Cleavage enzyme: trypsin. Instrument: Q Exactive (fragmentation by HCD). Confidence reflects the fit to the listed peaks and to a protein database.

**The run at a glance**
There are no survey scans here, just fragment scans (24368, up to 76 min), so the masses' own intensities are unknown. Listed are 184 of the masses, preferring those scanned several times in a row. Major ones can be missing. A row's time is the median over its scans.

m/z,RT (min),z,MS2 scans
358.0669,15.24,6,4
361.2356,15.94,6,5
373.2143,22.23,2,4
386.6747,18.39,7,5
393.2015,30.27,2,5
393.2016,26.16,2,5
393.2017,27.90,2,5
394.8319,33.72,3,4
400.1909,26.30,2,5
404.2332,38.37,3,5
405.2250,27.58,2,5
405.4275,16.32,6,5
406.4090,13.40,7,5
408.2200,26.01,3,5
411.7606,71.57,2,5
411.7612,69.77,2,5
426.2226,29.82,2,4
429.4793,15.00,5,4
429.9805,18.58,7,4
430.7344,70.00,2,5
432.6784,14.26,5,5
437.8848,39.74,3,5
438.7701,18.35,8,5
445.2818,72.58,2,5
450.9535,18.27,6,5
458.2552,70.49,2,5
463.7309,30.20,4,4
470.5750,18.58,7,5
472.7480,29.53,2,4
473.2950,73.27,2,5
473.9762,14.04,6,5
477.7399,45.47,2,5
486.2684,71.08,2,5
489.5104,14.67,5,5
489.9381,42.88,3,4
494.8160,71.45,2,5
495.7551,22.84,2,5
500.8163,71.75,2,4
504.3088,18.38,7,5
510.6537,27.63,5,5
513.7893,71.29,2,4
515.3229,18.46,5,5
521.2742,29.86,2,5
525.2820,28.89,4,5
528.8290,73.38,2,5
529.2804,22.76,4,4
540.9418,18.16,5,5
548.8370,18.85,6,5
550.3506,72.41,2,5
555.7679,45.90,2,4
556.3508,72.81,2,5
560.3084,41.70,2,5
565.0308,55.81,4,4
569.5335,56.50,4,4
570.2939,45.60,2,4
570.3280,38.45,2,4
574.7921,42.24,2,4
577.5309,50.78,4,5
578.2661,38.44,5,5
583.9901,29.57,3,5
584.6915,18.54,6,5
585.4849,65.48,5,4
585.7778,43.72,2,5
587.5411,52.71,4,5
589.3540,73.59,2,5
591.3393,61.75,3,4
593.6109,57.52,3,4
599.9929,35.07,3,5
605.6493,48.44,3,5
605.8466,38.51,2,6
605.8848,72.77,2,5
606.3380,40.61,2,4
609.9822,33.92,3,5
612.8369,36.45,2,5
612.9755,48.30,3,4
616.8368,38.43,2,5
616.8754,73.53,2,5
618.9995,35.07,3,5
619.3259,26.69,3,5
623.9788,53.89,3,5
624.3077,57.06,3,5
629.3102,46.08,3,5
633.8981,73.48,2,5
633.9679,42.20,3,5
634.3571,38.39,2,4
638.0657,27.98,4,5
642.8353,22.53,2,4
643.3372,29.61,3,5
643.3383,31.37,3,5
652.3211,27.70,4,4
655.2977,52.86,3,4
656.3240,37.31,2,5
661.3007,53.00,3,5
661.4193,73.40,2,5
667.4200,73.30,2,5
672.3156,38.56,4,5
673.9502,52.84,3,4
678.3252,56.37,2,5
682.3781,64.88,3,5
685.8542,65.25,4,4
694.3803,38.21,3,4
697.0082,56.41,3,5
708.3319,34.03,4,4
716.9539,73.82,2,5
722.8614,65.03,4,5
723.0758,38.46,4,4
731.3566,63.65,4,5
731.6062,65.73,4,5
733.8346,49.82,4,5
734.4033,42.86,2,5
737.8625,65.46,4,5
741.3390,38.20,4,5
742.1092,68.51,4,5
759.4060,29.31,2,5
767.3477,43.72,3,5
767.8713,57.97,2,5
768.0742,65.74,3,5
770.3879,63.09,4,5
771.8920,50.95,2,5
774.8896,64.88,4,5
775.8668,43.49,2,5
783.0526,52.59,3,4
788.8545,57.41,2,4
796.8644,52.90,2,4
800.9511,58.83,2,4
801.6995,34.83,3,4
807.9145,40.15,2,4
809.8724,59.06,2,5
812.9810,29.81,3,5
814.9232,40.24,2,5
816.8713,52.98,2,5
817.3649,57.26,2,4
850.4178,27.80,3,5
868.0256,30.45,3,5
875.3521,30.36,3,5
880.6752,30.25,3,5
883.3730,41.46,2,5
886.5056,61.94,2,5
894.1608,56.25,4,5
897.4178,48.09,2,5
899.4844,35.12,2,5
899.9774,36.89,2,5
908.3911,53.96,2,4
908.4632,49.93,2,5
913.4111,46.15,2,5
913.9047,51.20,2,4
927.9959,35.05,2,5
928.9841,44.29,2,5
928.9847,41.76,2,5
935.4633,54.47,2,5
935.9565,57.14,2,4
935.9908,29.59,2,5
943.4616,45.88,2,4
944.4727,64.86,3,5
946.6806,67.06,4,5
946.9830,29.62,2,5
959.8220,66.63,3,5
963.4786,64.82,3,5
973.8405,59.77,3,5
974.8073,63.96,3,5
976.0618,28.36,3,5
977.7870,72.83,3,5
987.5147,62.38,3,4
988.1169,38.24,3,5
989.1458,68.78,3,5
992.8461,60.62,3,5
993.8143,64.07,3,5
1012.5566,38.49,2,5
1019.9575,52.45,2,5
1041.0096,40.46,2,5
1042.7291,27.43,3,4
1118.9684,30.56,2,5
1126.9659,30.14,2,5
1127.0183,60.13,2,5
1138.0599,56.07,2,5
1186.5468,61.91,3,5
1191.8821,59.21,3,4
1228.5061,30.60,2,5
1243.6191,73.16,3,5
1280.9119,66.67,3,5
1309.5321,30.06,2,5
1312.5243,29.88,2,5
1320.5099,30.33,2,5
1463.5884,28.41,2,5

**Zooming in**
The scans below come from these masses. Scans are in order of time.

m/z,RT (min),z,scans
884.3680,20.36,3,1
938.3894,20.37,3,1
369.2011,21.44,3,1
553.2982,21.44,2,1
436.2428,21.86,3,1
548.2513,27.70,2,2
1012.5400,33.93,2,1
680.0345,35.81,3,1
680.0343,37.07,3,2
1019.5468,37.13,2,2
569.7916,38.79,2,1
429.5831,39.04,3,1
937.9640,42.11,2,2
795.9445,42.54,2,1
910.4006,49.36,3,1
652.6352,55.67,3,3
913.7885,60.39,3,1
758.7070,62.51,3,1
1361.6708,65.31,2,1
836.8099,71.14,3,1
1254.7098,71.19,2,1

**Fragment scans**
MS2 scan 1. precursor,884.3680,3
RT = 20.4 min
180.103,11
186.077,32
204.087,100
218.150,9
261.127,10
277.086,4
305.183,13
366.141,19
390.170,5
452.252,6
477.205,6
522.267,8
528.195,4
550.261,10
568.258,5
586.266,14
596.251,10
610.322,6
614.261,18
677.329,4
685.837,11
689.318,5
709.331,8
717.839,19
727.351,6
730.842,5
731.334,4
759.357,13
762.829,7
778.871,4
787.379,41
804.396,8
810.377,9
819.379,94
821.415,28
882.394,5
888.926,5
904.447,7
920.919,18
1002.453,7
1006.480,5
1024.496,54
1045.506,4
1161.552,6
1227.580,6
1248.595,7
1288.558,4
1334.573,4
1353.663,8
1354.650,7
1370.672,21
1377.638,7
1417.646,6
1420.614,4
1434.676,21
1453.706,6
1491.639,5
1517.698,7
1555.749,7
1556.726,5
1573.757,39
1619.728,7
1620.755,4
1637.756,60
Suggested sequence: IM[Oxidation]ESHPN[Glycan:HexNAc2Hex5]GTFSAK (0.90)
Annotated peaks:
HexNAc-H2O	186.077
HexNAc	204.087
y2	218.150
b2	261.127
internal-M[Oxidation]E	277.086
y3	305.183
HexHexNAc	366.141
b3	390.170
y4	452.252
b4	477.205
Hex2HexNAc	528.195
b5-CH4SO	550.261
a5	586.266
b5-H2O	596.251
y6	610.322
b5	614.261
Y0^2+	717.839
y8-NH3	804.396
Y1^2+	819.379
y8	821.415
Y2^2+	920.919
y10	1045.506
b12	1288.558
Y0	1434.676
Y1	1637.756

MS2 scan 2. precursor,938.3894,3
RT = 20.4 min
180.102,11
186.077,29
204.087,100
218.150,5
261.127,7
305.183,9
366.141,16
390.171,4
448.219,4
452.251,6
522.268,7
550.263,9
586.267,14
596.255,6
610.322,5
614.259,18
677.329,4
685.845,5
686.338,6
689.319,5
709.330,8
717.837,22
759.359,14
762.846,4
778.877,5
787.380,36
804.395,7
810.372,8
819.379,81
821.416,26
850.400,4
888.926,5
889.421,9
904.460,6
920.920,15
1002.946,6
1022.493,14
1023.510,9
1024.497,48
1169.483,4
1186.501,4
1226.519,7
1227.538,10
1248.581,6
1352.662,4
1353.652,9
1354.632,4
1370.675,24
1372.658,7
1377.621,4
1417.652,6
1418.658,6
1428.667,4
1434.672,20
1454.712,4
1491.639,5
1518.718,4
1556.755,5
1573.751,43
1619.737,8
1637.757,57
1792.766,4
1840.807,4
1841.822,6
Suggested sequence: IM[Oxidation]ESHPN[Glycan:HexNAc2Hex6]GTFSAK (0.90)
Annotated peaks:
HexNAc-H2O	186.077
HexNAc	204.087
y2	218.150
b2	261.127
y3	305.183
HexHexNAc	366.141
b3	390.171
y4	452.251
b5-CH4SO	550.263
a5	586.267
b5-H2O	596.255
y6	610.322
b5	614.259
Y0^2+	717.837
y8-NH3	804.395
Y1^2+	819.379
y8	821.416
Y2^2+	920.920
Y0	1434.672
Y1	1637.757

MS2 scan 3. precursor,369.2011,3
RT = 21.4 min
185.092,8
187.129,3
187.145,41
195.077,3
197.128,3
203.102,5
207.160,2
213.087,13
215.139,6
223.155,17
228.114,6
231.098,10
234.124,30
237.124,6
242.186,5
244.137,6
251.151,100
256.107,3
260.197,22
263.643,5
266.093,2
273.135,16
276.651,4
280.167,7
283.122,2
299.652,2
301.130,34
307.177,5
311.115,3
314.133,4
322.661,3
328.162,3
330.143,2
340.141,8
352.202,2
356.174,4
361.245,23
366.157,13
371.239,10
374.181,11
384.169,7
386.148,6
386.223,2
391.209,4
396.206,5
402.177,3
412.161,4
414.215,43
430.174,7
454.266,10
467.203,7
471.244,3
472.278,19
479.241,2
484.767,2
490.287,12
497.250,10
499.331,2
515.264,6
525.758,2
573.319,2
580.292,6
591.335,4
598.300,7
Suggested sequence: LHYTTETIK (0.99)
Annotated peaks:
internal-TT-H2O	185.092
internal-TI-CO	187.145
internal-TI-H2O	197.128
internal-TT	203.102
internal-TE-H2O	213.087
internal-TI	215.139
a2	223.155
internal-TE	231.098
y2-H2O	242.186
b2	251.151
y2	260.197
internal-HY-CO	273.135
b5-H2O^2+	299.652
internal-HY	301.130
y3	361.245
internal-HYT-H2O	384.169
a3	386.223
b3-H2O	396.206
internal-HYT	402.177
b3	414.215
b8-H2O^2+	471.244
y4-H2O	472.278
y4	490.287
b4-H2O	497.250
b4	515.264
y5	591.335
b5-H2O	598.300

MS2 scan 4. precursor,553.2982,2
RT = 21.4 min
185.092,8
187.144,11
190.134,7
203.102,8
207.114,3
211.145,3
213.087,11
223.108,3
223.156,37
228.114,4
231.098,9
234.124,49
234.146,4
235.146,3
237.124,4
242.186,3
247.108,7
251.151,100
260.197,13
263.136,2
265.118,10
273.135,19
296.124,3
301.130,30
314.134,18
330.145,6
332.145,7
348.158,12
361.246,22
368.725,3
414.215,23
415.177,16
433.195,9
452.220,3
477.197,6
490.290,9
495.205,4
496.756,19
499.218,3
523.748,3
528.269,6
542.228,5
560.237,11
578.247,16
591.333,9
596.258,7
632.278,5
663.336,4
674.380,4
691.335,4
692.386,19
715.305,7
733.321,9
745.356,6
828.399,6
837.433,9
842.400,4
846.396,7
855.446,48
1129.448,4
Same neutral mass as scan 3, at another charge and at about the same time. Shared peaks include scan 3's b2, b3, y2, y3, y4 and y5.
Suggested sequence: LHYTTETIK (0.99)
Annotated peaks:
internal-TT-H2O	185.092
internal-TT	203.102
internal-TE-H2O	213.087
a2	223.156
internal-TE	231.098
internal-YT-CO	237.124
y2-H2O	242.186
internal-YT-H2O	247.108
b2	251.151
y2	260.197
internal-YT	265.118
internal-HY-CO	273.135
internal-HY	301.130
internal-TTE-H2O	314.134
internal-TTE	332.145
y3	361.246
b3	414.215
internal-TTET	433.195
y4	490.290
y8^2+	496.756
y5	591.333
y6-H2O	674.380
y6	692.386
b6	745.356
b7-H2O	828.399
y7-H2O	837.433
b7	846.396
y7	855.446

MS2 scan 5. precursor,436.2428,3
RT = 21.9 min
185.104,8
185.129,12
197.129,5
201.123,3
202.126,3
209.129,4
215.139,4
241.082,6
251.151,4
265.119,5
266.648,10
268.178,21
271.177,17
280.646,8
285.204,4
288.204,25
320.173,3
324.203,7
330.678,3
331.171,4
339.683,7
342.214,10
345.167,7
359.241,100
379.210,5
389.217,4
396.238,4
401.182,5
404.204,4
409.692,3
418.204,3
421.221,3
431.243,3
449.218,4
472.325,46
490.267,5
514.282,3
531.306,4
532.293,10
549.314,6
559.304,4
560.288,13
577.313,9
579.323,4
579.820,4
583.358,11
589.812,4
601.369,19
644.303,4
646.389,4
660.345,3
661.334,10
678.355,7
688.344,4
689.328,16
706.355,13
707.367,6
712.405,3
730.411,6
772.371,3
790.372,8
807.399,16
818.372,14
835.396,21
Suggested sequence: no reliable match

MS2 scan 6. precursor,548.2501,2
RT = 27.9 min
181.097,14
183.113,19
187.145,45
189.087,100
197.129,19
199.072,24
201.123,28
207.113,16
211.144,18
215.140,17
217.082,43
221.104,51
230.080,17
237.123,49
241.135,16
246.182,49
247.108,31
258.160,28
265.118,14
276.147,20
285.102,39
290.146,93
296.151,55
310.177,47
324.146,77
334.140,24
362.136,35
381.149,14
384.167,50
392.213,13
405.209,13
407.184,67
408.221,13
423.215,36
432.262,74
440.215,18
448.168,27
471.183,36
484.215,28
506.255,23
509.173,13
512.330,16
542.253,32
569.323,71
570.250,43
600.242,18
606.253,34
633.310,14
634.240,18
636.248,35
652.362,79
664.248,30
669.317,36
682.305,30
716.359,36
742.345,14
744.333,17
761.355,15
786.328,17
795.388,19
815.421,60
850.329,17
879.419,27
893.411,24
Suggested sequence: DTYM[Oxidation]HWVK (0.99)
Annotated peaks:
a2	189.087
b2-H2O	199.072
b2	217.082
y2	246.182
b3-H2O	362.136
internal-HWV	423.215
y3	432.262
y6^2+	440.215
internal-YM[Oxidation]H	448.168
internal-M[Oxidation]HW	471.183
b4-H2O	509.173
y4	569.323
internal-M[Oxidation]HWV	570.250
b5-CH4SO	600.242
a5	636.248
y5-CH4SO	652.362
b5	664.248
y5	716.359
b6-CH4SO	786.328
y6-CH4SO	815.421
b6	850.329
y6	879.419

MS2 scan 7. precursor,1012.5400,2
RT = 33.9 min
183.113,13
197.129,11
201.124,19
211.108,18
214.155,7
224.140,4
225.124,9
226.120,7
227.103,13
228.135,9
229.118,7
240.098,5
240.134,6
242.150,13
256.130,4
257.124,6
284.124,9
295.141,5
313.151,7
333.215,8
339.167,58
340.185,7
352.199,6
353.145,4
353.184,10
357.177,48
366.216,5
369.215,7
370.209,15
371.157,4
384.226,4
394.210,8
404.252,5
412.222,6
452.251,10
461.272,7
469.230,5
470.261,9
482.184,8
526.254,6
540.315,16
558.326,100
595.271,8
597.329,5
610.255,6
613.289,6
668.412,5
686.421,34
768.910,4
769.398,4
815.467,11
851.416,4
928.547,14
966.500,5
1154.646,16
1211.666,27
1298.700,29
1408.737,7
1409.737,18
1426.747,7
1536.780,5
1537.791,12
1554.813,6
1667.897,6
Suggested sequence: EVQLQQSGPELEKPGASVK (0.99)
Annotated peaks:
a2	201.124
b2-H2O	211.108
internal-QL-CO	214.155
internal-PGA	226.120
internal-PE	227.103
internal-VQ	228.135
b2	229.118
internal-QL	242.150
internal-QQ	257.124
internal-GPE	284.124
internal-PGAS	313.151
y3	333.215
b3-H2O	339.167
internal-PEL	340.185
b3	357.177
internal-QLQ	370.209
internal-SGPE	371.157
y4	404.252
internal-EKPG	412.222
b4-H2O	452.251
y5	461.272
internal-PELE	469.230
b4	470.261
y6-H2O	540.315
y6	558.326
y12-H2O^2+	597.329
y7-H2O	668.412
y7	686.421
y15-H2O^2+	768.910
y15-NH3^2+	769.398
y8	815.467
y9	928.547
y11	1154.646
y12	1211.666
y13	1298.700
y14-H2O	1408.737
y14-NH3	1409.737
y14	1426.747
y15-NH3	1537.791
y15	1554.813
y16	1667.897

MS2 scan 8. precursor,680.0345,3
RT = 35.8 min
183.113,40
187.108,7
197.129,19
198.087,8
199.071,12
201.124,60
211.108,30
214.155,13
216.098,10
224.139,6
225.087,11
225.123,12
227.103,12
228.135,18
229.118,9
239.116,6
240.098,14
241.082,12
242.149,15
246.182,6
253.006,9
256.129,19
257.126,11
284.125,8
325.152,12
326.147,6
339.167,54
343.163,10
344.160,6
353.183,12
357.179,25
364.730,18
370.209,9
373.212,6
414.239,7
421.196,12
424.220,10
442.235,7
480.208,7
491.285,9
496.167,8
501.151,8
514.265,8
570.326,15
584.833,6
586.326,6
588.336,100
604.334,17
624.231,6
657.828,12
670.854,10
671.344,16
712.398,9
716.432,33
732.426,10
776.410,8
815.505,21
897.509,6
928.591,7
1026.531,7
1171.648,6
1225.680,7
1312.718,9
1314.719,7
Suggested sequence: EVQLQQSGPELEK[Methyl]PGASVK (0.15); or EVQLQQSGPE[Methyl]LEKPGASVK (0.10); or EVQLQQSGPELE[Methyl]KPGASVK (0.10); or something else (0.65)
Annotated peaks, assuming the first:
internal-GAS-H2O	198.087
a2	201.124
b2-H2O	211.108
internal-GAS	216.098
b2	229.118
y2	246.182
internal-GPE	284.125
internal-QQS-H2O	326.147
b3-H2O	339.167
internal-QQS	344.160
b3	357.179
internal-QLQ	370.209
y11^2+	584.833
y12-H2O^2+	604.334
y15-NH3^2+	776.410
y12	1225.680
y13	1312.718

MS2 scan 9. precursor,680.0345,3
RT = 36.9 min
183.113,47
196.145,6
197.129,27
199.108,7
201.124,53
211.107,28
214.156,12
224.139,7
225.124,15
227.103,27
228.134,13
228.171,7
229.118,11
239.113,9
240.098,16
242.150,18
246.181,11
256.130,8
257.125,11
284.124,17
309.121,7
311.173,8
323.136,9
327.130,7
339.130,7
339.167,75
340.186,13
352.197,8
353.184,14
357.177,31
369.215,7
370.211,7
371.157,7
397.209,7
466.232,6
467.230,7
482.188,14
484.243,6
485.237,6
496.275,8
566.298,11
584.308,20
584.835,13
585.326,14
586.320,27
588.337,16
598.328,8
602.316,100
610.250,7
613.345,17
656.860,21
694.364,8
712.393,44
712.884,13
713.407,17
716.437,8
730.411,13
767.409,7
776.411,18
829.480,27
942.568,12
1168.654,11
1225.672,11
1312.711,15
Relative to scan 7, this peptide measures about 14.02 Da heavier. Shared peaks include that scan's b2 and b3. Shifted by that mass: that scan's y8 to 829.480, y9 to 942.568, y11 to 1168.654, y12 to 1225.672, y13 to 1312.711.
Suggested sequence: EVQLQQSGPELEK[Methyl]PGASVK (0.50); or EVQLQQSGPELE[Methyl]KPGASVK (0.35); or something else (0.15)
Annotated peaks, assuming the first:
a2	201.124
b2-H2O	211.107
y2-H2O	228.171
b2	229.118
y2	246.181
internal-GPE	284.124
b3-H2O	339.167
internal-PEL	340.186
b3	357.177
internal-EK[Methyl]P	369.215
internal-QLQ	370.211
internal-SGPE	371.157
internal-GPEL	397.209
y11^2+	584.835
b5	598.328
y12^2+	613.345
y13^2+	656.860
y15-NH3^2+	776.411
y8	829.480
y9	942.568
y11	1168.654
y12	1225.672
y13	1312.711

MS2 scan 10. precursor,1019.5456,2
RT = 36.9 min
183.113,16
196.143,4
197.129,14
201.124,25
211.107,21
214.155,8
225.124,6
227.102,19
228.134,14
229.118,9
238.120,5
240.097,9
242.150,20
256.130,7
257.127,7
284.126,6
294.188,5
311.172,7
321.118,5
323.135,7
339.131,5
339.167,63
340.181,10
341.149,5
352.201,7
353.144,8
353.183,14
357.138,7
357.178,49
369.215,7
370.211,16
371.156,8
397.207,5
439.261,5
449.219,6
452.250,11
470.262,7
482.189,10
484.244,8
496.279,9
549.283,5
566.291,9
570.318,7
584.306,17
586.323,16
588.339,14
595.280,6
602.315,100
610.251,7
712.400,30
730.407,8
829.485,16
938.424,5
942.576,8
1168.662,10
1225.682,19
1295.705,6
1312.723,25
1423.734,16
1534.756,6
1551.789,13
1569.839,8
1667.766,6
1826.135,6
Suggested sequence: EVQLQQSGPELEK[Methyl]PGASVK (0.20); or EVQLQQSGPELE[Methyl]KPGASVK (0.15); or something else (0.65)
Annotated peaks, assuming the first:
a2	201.124
b2-H2O	211.107
b2	229.118
internal-GPE	284.126
b3-H2O	339.167
b3	357.178
internal-EK[Methyl]P	369.215
internal-QLQ	370.211
internal-SGPE	371.156
internal-GPEL	397.207
b4-H2O	452.250
b4	470.262
y8	829.485
y9	942.576
y11	1168.662
y12	1225.682
y13-NH3	1295.705
y13	1312.723
y14-NH3	1423.734
y15-NH3	1551.789

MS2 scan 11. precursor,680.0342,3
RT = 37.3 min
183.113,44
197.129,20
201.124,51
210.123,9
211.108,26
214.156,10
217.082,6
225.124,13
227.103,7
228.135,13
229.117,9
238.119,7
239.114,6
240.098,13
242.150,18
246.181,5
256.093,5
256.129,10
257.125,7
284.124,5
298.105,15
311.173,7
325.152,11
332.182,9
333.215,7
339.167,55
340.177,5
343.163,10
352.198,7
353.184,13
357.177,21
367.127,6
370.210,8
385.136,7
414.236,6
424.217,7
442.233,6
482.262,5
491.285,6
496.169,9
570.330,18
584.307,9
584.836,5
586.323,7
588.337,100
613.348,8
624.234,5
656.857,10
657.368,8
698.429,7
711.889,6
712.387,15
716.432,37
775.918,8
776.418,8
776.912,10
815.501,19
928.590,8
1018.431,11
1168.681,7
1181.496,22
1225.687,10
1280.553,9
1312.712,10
Suggested sequence: EVQLQQSGPELEK[Methyl]PGASVK (0.15); or EVQLQQSGPE[Methyl]LEKPGASVK (0.10); or EVQLQQSGPELE[Methyl]KPGASVK (0.10); or something else (0.65)
Annotated peaks, assuming the first:
a2	201.124
b2-H2O	211.108
b2	229.117
y2	246.181
internal-GPE	284.124
y3	333.215
b3-H2O	339.167
b3	357.177
internal-QLQ	370.210
y11^2+	584.836
y12^2+	613.348
y13^2+	656.857
y14-H2O^2+	711.889
y14-NH3^2+	712.387
y15-H2O^2+	775.918
y15-NH3^2+	776.418
y12	1225.687
y13	1312.712

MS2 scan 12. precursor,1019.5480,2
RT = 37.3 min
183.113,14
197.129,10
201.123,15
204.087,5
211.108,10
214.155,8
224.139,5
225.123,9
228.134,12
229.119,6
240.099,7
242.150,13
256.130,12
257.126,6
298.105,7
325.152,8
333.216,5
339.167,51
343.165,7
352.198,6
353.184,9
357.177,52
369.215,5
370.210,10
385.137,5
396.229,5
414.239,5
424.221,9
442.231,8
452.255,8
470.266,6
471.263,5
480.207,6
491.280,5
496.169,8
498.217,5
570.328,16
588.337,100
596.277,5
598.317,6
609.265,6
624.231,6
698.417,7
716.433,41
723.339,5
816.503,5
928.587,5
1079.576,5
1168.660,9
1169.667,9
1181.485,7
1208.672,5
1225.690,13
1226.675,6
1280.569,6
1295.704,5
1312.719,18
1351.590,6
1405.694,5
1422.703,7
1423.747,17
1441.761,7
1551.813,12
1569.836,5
Suggested sequence: EVQLQQSGPELEK[Methyl]PGASVK (0.15); or EVQLQQSGPE[Methyl]LEKPGASVK (0.10); or EVQLQQSGPELE[Methyl]KPGASVK (0.10); or something else (0.65)
Annotated peaks, assuming the first:
a2	201.123
b2-H2O	211.108
b2	229.119
y3	333.216
b3-H2O	339.167
b3	357.177
internal-EK[Methyl]P	369.215
internal-QLQ	370.210
b4-H2O	452.255
b4	470.266
a5	570.328
b5	598.317
y11	1168.660
y11 isotope	1169.667
y12-NH3	1208.672
y12	1225.690
y13-NH3	1295.704
y13	1312.719
y14-NH3	1423.747
y15-NH3	1551.813

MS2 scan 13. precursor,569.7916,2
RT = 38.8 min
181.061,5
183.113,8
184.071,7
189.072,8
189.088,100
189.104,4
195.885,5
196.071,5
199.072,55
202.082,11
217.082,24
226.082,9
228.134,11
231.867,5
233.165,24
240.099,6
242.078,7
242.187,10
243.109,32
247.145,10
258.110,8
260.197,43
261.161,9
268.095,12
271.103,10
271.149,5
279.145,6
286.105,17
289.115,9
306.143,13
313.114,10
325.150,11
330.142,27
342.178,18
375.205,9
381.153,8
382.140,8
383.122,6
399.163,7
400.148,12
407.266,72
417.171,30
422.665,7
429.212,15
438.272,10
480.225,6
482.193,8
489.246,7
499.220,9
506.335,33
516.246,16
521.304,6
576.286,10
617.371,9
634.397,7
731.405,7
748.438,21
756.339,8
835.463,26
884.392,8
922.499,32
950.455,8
Suggested sequence: DTSSNQVFLK (0.99)
Annotated peaks:
internal-SN-H2O	184.071
a2	189.088
b2-H2O	199.072
internal-SN	202.082
b2	217.082
internal-QV	228.134
internal-FL-CO	233.165
y2-H2O	242.187
internal-NQ	243.109
internal-VF	247.145
y2	260.197
internal-FL	261.161
internal-SSN-H2O	271.103
b3-H2O	286.105
internal-SSN	289.115
internal-SNQ	330.142
internal-NQV	342.178
internal-QVF	375.205
y3	407.266
internal-SSNQ	417.171
internal-SNQV	429.212
internal-NQVF	489.246
y4	506.335
y5-NH3	617.371
y5	634.397
y6-NH3	731.405
y6	748.438
y7	835.463
y8	922.499

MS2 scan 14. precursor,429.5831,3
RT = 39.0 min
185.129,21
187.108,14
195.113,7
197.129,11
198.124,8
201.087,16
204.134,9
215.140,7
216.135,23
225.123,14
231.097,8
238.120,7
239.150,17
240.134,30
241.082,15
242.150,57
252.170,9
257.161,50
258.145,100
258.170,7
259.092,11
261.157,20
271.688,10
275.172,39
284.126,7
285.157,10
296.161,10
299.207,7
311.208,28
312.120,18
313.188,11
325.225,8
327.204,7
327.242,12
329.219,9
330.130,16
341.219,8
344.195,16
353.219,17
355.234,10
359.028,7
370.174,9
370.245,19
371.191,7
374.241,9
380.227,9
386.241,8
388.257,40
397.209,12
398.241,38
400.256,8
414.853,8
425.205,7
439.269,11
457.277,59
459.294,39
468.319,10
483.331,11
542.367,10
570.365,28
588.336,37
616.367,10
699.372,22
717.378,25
Suggested sequence: SKLAGLEEALQK (0.99)
Annotated peaks:
internal-LA	185.129
b2-H2O	198.124
internal-EA	201.087
b2	216.135
internal-EE-CO	231.097
internal-EE-H2O	241.082
internal-LQ	242.150
y2-H2O	257.161
y2-NH3	258.145
internal-EE	259.092
y2	275.172
b3-H2O	311.208
internal-EEA-H2O	312.120
internal-ALQ	313.188
b3	329.219
internal-EEA	330.130
internal-LAGL	355.234
y3-H2O	370.245
internal-AGLE	371.191
y3	388.257
b4	400.256
b5-H2O	439.269
b5	457.277
y4	459.294
a6	542.367
b6	570.365
y5	588.336
y6-H2O	699.372
y6	717.378

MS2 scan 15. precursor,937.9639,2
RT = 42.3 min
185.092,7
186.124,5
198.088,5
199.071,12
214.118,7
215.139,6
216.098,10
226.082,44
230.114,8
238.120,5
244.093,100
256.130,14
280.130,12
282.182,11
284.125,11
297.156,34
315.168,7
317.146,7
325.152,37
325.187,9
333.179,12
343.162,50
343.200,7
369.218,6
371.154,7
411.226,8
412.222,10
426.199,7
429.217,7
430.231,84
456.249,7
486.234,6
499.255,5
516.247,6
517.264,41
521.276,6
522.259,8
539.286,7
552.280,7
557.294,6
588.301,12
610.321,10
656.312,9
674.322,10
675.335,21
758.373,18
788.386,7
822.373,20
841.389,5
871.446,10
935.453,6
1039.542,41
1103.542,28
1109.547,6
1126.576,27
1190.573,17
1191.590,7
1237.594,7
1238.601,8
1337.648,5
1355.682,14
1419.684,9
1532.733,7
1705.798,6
Suggested sequence: ENVLTQSPAIM[Oxidation]SASPGEK (0.99)
Annotated peaks:
internal-SP	185.092
internal-NV-CO	186.124
internal-NV	214.118
internal-LT	215.139
a2	216.098
b2-H2O	226.082
internal-TQ	230.114
internal-SPA-H2O	238.120
b2	244.093
internal-SPA	256.130
internal-PAI	282.182
internal-PGE	284.125
a3	315.168
internal-TQS	317.146
b3-H2O	325.152
internal-LTQ-H2O	325.187
y3	333.179
b3	343.162
internal-LTQ	343.200
internal-SPAI	369.218
internal-SPGE	371.154
y4-H2O	412.222
internal-PAIM[Oxidation]	429.217
y4	430.231
b4	456.249
y5-H2O	499.255
internal-PAIM[Oxidation]S	516.247
y5	517.264
b5-H2O	539.286
y11^2+	552.280
b5	557.294
y6	588.301
y7	675.335
y15-NH3^2+	758.373
y8	822.373
y9	935.453
y11-CH4SO	1039.542
y11	1103.542
y12-CH4SO	1126.576
y12	1190.573
y14-CH4SO	1355.682
y14	1419.684

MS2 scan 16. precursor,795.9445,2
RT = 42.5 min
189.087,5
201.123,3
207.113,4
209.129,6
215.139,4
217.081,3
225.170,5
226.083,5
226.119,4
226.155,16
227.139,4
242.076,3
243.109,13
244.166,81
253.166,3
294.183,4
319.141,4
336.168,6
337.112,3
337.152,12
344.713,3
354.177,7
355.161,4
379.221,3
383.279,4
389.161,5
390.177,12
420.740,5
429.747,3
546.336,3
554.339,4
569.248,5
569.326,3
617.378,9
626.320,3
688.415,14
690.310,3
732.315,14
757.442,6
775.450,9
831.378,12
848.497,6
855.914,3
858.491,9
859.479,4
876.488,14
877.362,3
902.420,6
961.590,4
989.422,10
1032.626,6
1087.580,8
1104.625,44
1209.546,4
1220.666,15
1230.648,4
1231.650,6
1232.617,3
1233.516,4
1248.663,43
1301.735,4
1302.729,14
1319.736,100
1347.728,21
Suggested sequence: RLIYAASTLDSGVPK (0.99)
Annotated peaks:
internal-ST	189.087
internal-TL	215.139
y2-H2O	226.155
y2-NH3	227.139
y2	244.166
b2-NH3	253.166
b7-H2O^2+	379.221
b3	383.279
b8-H2O^2+	429.747
b4	546.336
b5	617.378
b6	688.415
b7-H2O	757.442
b7	775.450
a8	848.497
b8-H2O	858.491
b8-NH3	859.479
b8	876.488
b10-NH3	1087.580
b10	1104.625
a12	1220.666
b12-H2O	1230.648
b12-NH3	1231.650
b12	1248.663
a13	1319.736
b13	1347.728
Likely co-fragmented peptide: SLASEDSAVYYC[Carbamidomethyl]AR, charge 2, m/z 796.36; its peaks: b2 201.123, y4 569.248, y5 732.315, y6 831.378, y7 902.420, y10 1233.516

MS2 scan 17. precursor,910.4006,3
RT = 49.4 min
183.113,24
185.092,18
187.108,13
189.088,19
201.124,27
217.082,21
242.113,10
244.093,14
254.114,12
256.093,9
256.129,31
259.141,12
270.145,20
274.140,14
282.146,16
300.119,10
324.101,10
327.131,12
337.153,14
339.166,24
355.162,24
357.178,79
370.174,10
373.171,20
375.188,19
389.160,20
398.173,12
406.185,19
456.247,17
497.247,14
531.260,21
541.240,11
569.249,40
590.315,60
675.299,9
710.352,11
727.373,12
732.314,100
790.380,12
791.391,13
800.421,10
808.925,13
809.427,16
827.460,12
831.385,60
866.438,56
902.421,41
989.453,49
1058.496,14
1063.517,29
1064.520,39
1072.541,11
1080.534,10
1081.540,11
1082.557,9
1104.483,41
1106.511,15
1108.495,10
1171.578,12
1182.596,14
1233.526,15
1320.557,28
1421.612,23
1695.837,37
Suggested sequence: SSSTAYM[Oxidation]HLNSLTSEDSAVYYC[Carbamidomethyl]AR (0.90)
Annotated peaks:
b3-H2O	244.093
internal-DSAV	373.171
y3-NH3	389.160
y3	406.185
y4	569.249
y5	732.314
y6	831.385
y7	902.421
y8	989.453
y9	1104.483
y10	1233.526
y11	1320.557
y12	1421.612

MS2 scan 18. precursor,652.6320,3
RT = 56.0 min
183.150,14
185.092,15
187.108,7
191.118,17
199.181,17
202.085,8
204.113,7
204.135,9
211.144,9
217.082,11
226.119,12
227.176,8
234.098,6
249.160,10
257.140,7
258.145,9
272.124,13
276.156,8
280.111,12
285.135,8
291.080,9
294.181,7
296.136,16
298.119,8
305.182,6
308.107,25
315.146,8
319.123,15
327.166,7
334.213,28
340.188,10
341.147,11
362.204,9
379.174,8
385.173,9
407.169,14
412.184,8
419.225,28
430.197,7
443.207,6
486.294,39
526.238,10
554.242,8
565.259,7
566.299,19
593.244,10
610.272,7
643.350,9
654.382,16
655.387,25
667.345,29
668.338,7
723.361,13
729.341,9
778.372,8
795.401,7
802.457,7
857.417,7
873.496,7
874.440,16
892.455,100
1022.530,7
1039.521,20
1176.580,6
Suggested sequence: not identified

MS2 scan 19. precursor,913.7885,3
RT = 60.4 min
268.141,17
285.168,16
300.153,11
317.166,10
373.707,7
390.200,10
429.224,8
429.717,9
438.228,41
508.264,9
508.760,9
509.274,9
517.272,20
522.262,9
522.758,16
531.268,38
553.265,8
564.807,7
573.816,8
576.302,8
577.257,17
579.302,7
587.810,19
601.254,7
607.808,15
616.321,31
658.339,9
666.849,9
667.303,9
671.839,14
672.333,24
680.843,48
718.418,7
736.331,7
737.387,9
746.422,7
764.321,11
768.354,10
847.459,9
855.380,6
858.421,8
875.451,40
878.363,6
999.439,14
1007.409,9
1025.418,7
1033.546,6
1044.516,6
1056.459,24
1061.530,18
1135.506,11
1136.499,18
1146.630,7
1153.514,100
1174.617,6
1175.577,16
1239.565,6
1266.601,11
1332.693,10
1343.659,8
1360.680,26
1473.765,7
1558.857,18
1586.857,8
Suggested sequence: QRPGHGLEWIGEILPGSGSTNYNEK (0.99)
Annotated peaks:
b2-NH3	268.141
b2	285.168
b6^2+	317.166
b7^2+	373.707
y3	390.200
b8-H2O^2+	429.224
b8-NH3^2+	429.717
b8^2+	438.228
b9-H2O^2+	522.262
b9-NH3^2+	522.758
b9^2+	531.268
y4	553.265
b5	576.302
y11^2+	577.257
b10-NH3^2+	579.302
b10^2+	587.810
b11-NH3^2+	607.808
b11^2+	616.321
y5	667.303
b12-H2O^2+	671.839
b12-NH3^2+	672.333
b12^2+	680.843
b13^2+	737.387
y6	768.354
a8	847.459
y7	855.380
b8-NH3	858.421
b8	875.451
y9	999.439
y10	1056.459
b9	1061.530
y11-H2O	1135.506
y11	1153.514
b10	1174.617
b22^2+	1175.577
y12	1266.601
a12	1332.693
b12-NH3	1343.659
b12	1360.680
b13	1473.765
a14	1558.857
b14	1586.857

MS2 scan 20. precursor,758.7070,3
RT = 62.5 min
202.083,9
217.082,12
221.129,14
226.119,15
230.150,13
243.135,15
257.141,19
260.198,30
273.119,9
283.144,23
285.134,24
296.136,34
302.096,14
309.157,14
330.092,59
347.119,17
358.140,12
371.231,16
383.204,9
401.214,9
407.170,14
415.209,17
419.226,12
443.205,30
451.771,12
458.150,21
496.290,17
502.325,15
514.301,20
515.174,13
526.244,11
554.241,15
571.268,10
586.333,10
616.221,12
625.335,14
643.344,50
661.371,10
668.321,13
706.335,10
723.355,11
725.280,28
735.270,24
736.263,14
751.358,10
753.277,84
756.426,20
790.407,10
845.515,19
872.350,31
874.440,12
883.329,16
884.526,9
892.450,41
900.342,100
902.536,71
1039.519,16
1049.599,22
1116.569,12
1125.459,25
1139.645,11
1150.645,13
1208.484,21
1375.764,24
Suggested sequence: C[Carbamidomethyl]FQGSHFPYTFGGGTKLEIK (0.90)
Annotated peaks:
y2	260.198
y3-H2O	371.231
y9^2+	451.771
y4	502.325
y8	845.515
y9-H2O	884.526
y9	902.536
y10	1049.599
y11	1150.645
b10-NH3	1208.484

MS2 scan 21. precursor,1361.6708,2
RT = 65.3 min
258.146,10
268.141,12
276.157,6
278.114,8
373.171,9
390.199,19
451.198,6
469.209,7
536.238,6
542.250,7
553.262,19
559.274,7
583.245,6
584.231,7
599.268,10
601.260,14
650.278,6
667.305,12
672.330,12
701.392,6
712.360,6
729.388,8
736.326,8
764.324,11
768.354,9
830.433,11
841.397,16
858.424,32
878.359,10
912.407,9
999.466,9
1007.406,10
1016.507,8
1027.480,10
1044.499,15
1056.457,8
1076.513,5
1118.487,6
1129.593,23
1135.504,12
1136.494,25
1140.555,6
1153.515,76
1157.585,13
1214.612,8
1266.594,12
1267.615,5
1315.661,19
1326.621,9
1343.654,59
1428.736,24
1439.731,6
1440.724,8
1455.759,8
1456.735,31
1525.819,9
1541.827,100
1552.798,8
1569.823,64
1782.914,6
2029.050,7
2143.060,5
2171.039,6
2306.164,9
Compared with scan 19, this peptide measures about 17.02 Da lighter. The peaks in common include that scan's y3, y4, y5, y6, y10, y11 and y12. Shifted by that mass: that scan's b5 to 559.274, b8 to 858.424, b9 to 1044.499, b10 to 1157.585, b12 to 1343.654.
Suggested sequence: [Gln->pyro-Glu]-QRPGHGLEWIGEILPGSGSTNYNEK (0.99)
Annotated peaks:
y2-H2O	258.146
b2	268.141
y2	276.157
internal-NY	278.114
y3-NH3	373.171
y3	390.199
y4-NH3	536.238
b5-NH3	542.250
y4	553.262
b5	559.274
b6-NH3	599.268
y5-NH3	650.278
y5	667.305
b12^2+	672.330
b7-NH3	712.360
b7	729.388
y6	768.354
a8	830.433
b8-NH3	841.397
b8	858.424
y8	912.407
a9	1016.507
b9-NH3	1027.480
b9	1044.499
y10	1056.457
a10	1129.593
y11-H2O	1135.504
y11-NH3	1136.494
b10-NH3	1140.555
y11	1153.515
b10	1157.585
b11	1214.612
y12	1266.594
a12	1315.661
b12-NH3	1326.621
b12	1343.654
a13	1428.736
b13	1456.735
a14	1541.827
b14-NH3	1552.798
b14	1569.823

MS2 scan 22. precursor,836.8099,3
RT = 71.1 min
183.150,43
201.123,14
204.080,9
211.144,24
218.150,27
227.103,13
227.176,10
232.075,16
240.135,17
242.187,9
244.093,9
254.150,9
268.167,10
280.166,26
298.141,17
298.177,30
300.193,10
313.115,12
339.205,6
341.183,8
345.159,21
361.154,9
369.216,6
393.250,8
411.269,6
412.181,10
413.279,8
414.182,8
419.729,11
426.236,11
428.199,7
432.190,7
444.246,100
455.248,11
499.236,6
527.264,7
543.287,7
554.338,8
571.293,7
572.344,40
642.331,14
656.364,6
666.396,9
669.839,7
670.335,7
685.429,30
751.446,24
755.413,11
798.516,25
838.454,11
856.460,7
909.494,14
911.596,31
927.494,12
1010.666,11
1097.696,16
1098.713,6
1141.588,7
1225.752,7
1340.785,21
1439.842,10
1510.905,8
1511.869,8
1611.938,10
Suggested sequence: AAPLSLC[Carbamidomethyl]ALTAVDQSVLLLKPEAK (0.99)
Annotated peaks:
internal-PL-CO	183.150
y2-NH3	201.123
internal-C[Carbamidomethyl]A-CO	204.080
internal-PL	211.144
y2	218.150
internal-PE	227.103
internal-LL	227.176
internal-C[Carbamidomethyl]A	232.075
b3	240.135
internal-LK	242.187
internal-DQ	244.093
internal-PLS-H2O	280.166
internal-PEA	298.141
internal-PLS	298.177
internal-SVL	300.193
internal-LC[Carbamidomethyl]A	345.159
internal-SLC[Carbamidomethyl]	361.154
internal-APLS	369.216
internal-SVLL	413.279
y4-H2O	426.236
internal-SLC[Carbamidomethyl]A	432.190
y4	444.246
y5-H2O	554.338
internal-PLSLC[Carbamidomethyl]	571.293
y5	572.344
internal-PLSLC[Carbamidomethyl]A	642.331
y6	685.429
y7	798.516
y8	911.596
y9	1010.666
y10	1097.696
y11	1225.752
y12	1340.785
y13	1439.842
y14	1510.905
y15	1611.938

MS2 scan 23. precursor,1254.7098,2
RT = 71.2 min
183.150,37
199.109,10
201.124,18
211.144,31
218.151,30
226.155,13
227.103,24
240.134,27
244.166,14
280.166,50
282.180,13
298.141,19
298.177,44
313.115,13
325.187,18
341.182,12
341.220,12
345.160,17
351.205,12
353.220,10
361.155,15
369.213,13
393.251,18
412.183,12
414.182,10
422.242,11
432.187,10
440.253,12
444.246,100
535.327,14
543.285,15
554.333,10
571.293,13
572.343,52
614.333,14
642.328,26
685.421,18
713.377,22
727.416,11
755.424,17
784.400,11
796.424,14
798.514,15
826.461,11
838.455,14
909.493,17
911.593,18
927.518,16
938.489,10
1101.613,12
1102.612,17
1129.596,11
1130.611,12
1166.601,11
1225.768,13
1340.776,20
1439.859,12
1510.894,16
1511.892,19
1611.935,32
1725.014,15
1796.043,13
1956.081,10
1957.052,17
The same neutral mass as scan 22, in a different charge state and at about the same time. Recurring here: that scan's y6, y7, y8, y11, y12, y13, y14 and y15.
Suggested sequence: AAPLSLC[Carbamidomethyl]ALTAVDQSVLLLKPEAK (0.99)
Annotated peaks:
internal-PL-CO	183.150
internal-PE-CO	199.109
y2-NH3	201.124
internal-PL	211.144
y2	218.151
internal-KP	226.155
internal-PE	227.103
b3	240.134
internal-PLS-H2O	280.166
internal-APL	282.180
internal-PEA	298.141
internal-PLS	298.177
internal-LC[Carbamidomethyl]A	345.160
b4	353.220
internal-SLC[Carbamidomethyl]	361.155
internal-APLS	369.213
b5-H2O	422.242
b5	440.253
y4	444.246
b6-H2O	535.327
y5-H2O	554.333
internal-PLSLC[Carbamidomethyl]	571.293
y5	572.343
internal-PLSLC[Carbamidomethyl]A	642.328
y6	685.421
b7	713.377
b8	784.400
y7	798.514
y8	911.593
y11	1225.768
y12	1340.776
y13	1439.859
y14	1510.894
y14 isotope	1511.892
y15	1611.935
y16	1725.014
y17	1796.043
y18	1956.081

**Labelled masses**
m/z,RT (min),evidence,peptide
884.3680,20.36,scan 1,IM[Oxidation]ESHPN[Glycan:HexNAc2Hex5]GTFSAK
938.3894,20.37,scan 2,IM[Oxidation]ESHPN[Glycan:HexNAc2Hex6]GTFSAK
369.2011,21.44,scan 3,LHYTTETIK
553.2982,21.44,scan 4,LHYTTETIK
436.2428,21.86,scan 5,unassigned
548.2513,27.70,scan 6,DTYM[Oxidation]HWVK
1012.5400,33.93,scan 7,EVQLQQSGPELEKPGASVK
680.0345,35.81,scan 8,EVQLQQSGPELEK[Methyl]PGASVK (only a guess)
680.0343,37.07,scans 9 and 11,EVQLQQSGPELEK[Methyl]PGASVK (site uncertain)
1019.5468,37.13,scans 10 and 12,EVQLQQSGPELEK[Methyl]PGASVK (only a guess)
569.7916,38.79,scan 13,DTSSNQVFLK
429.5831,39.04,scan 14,SKLAGLEEALQK
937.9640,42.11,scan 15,ENVLTQSPAIM[Oxidation]SASPGEK
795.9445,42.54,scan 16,RLIYAASTLDSGVPK
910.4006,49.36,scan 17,SSSTAYM[Oxidation]HLNSLTSEDSAVYYC[Carbamidomethyl]AR
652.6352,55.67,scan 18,unassigned
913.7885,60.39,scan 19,QRPGHGLEWIGEILPGSGSTNYNEK
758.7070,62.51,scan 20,C[Carbamidomethyl]FQGSHFPYTFGGGTKLEIK
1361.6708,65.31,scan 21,[Gln->pyro-Glu]-QRPGHGLEWIGEILPGSGSTNYNEK
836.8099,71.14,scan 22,AAPLSLC[Carbamidomethyl]ALTAVDQSVLLLKPEAK
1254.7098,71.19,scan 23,AAPLSLC[Carbamidomethyl]ALTAVDQSVLLLKPEAK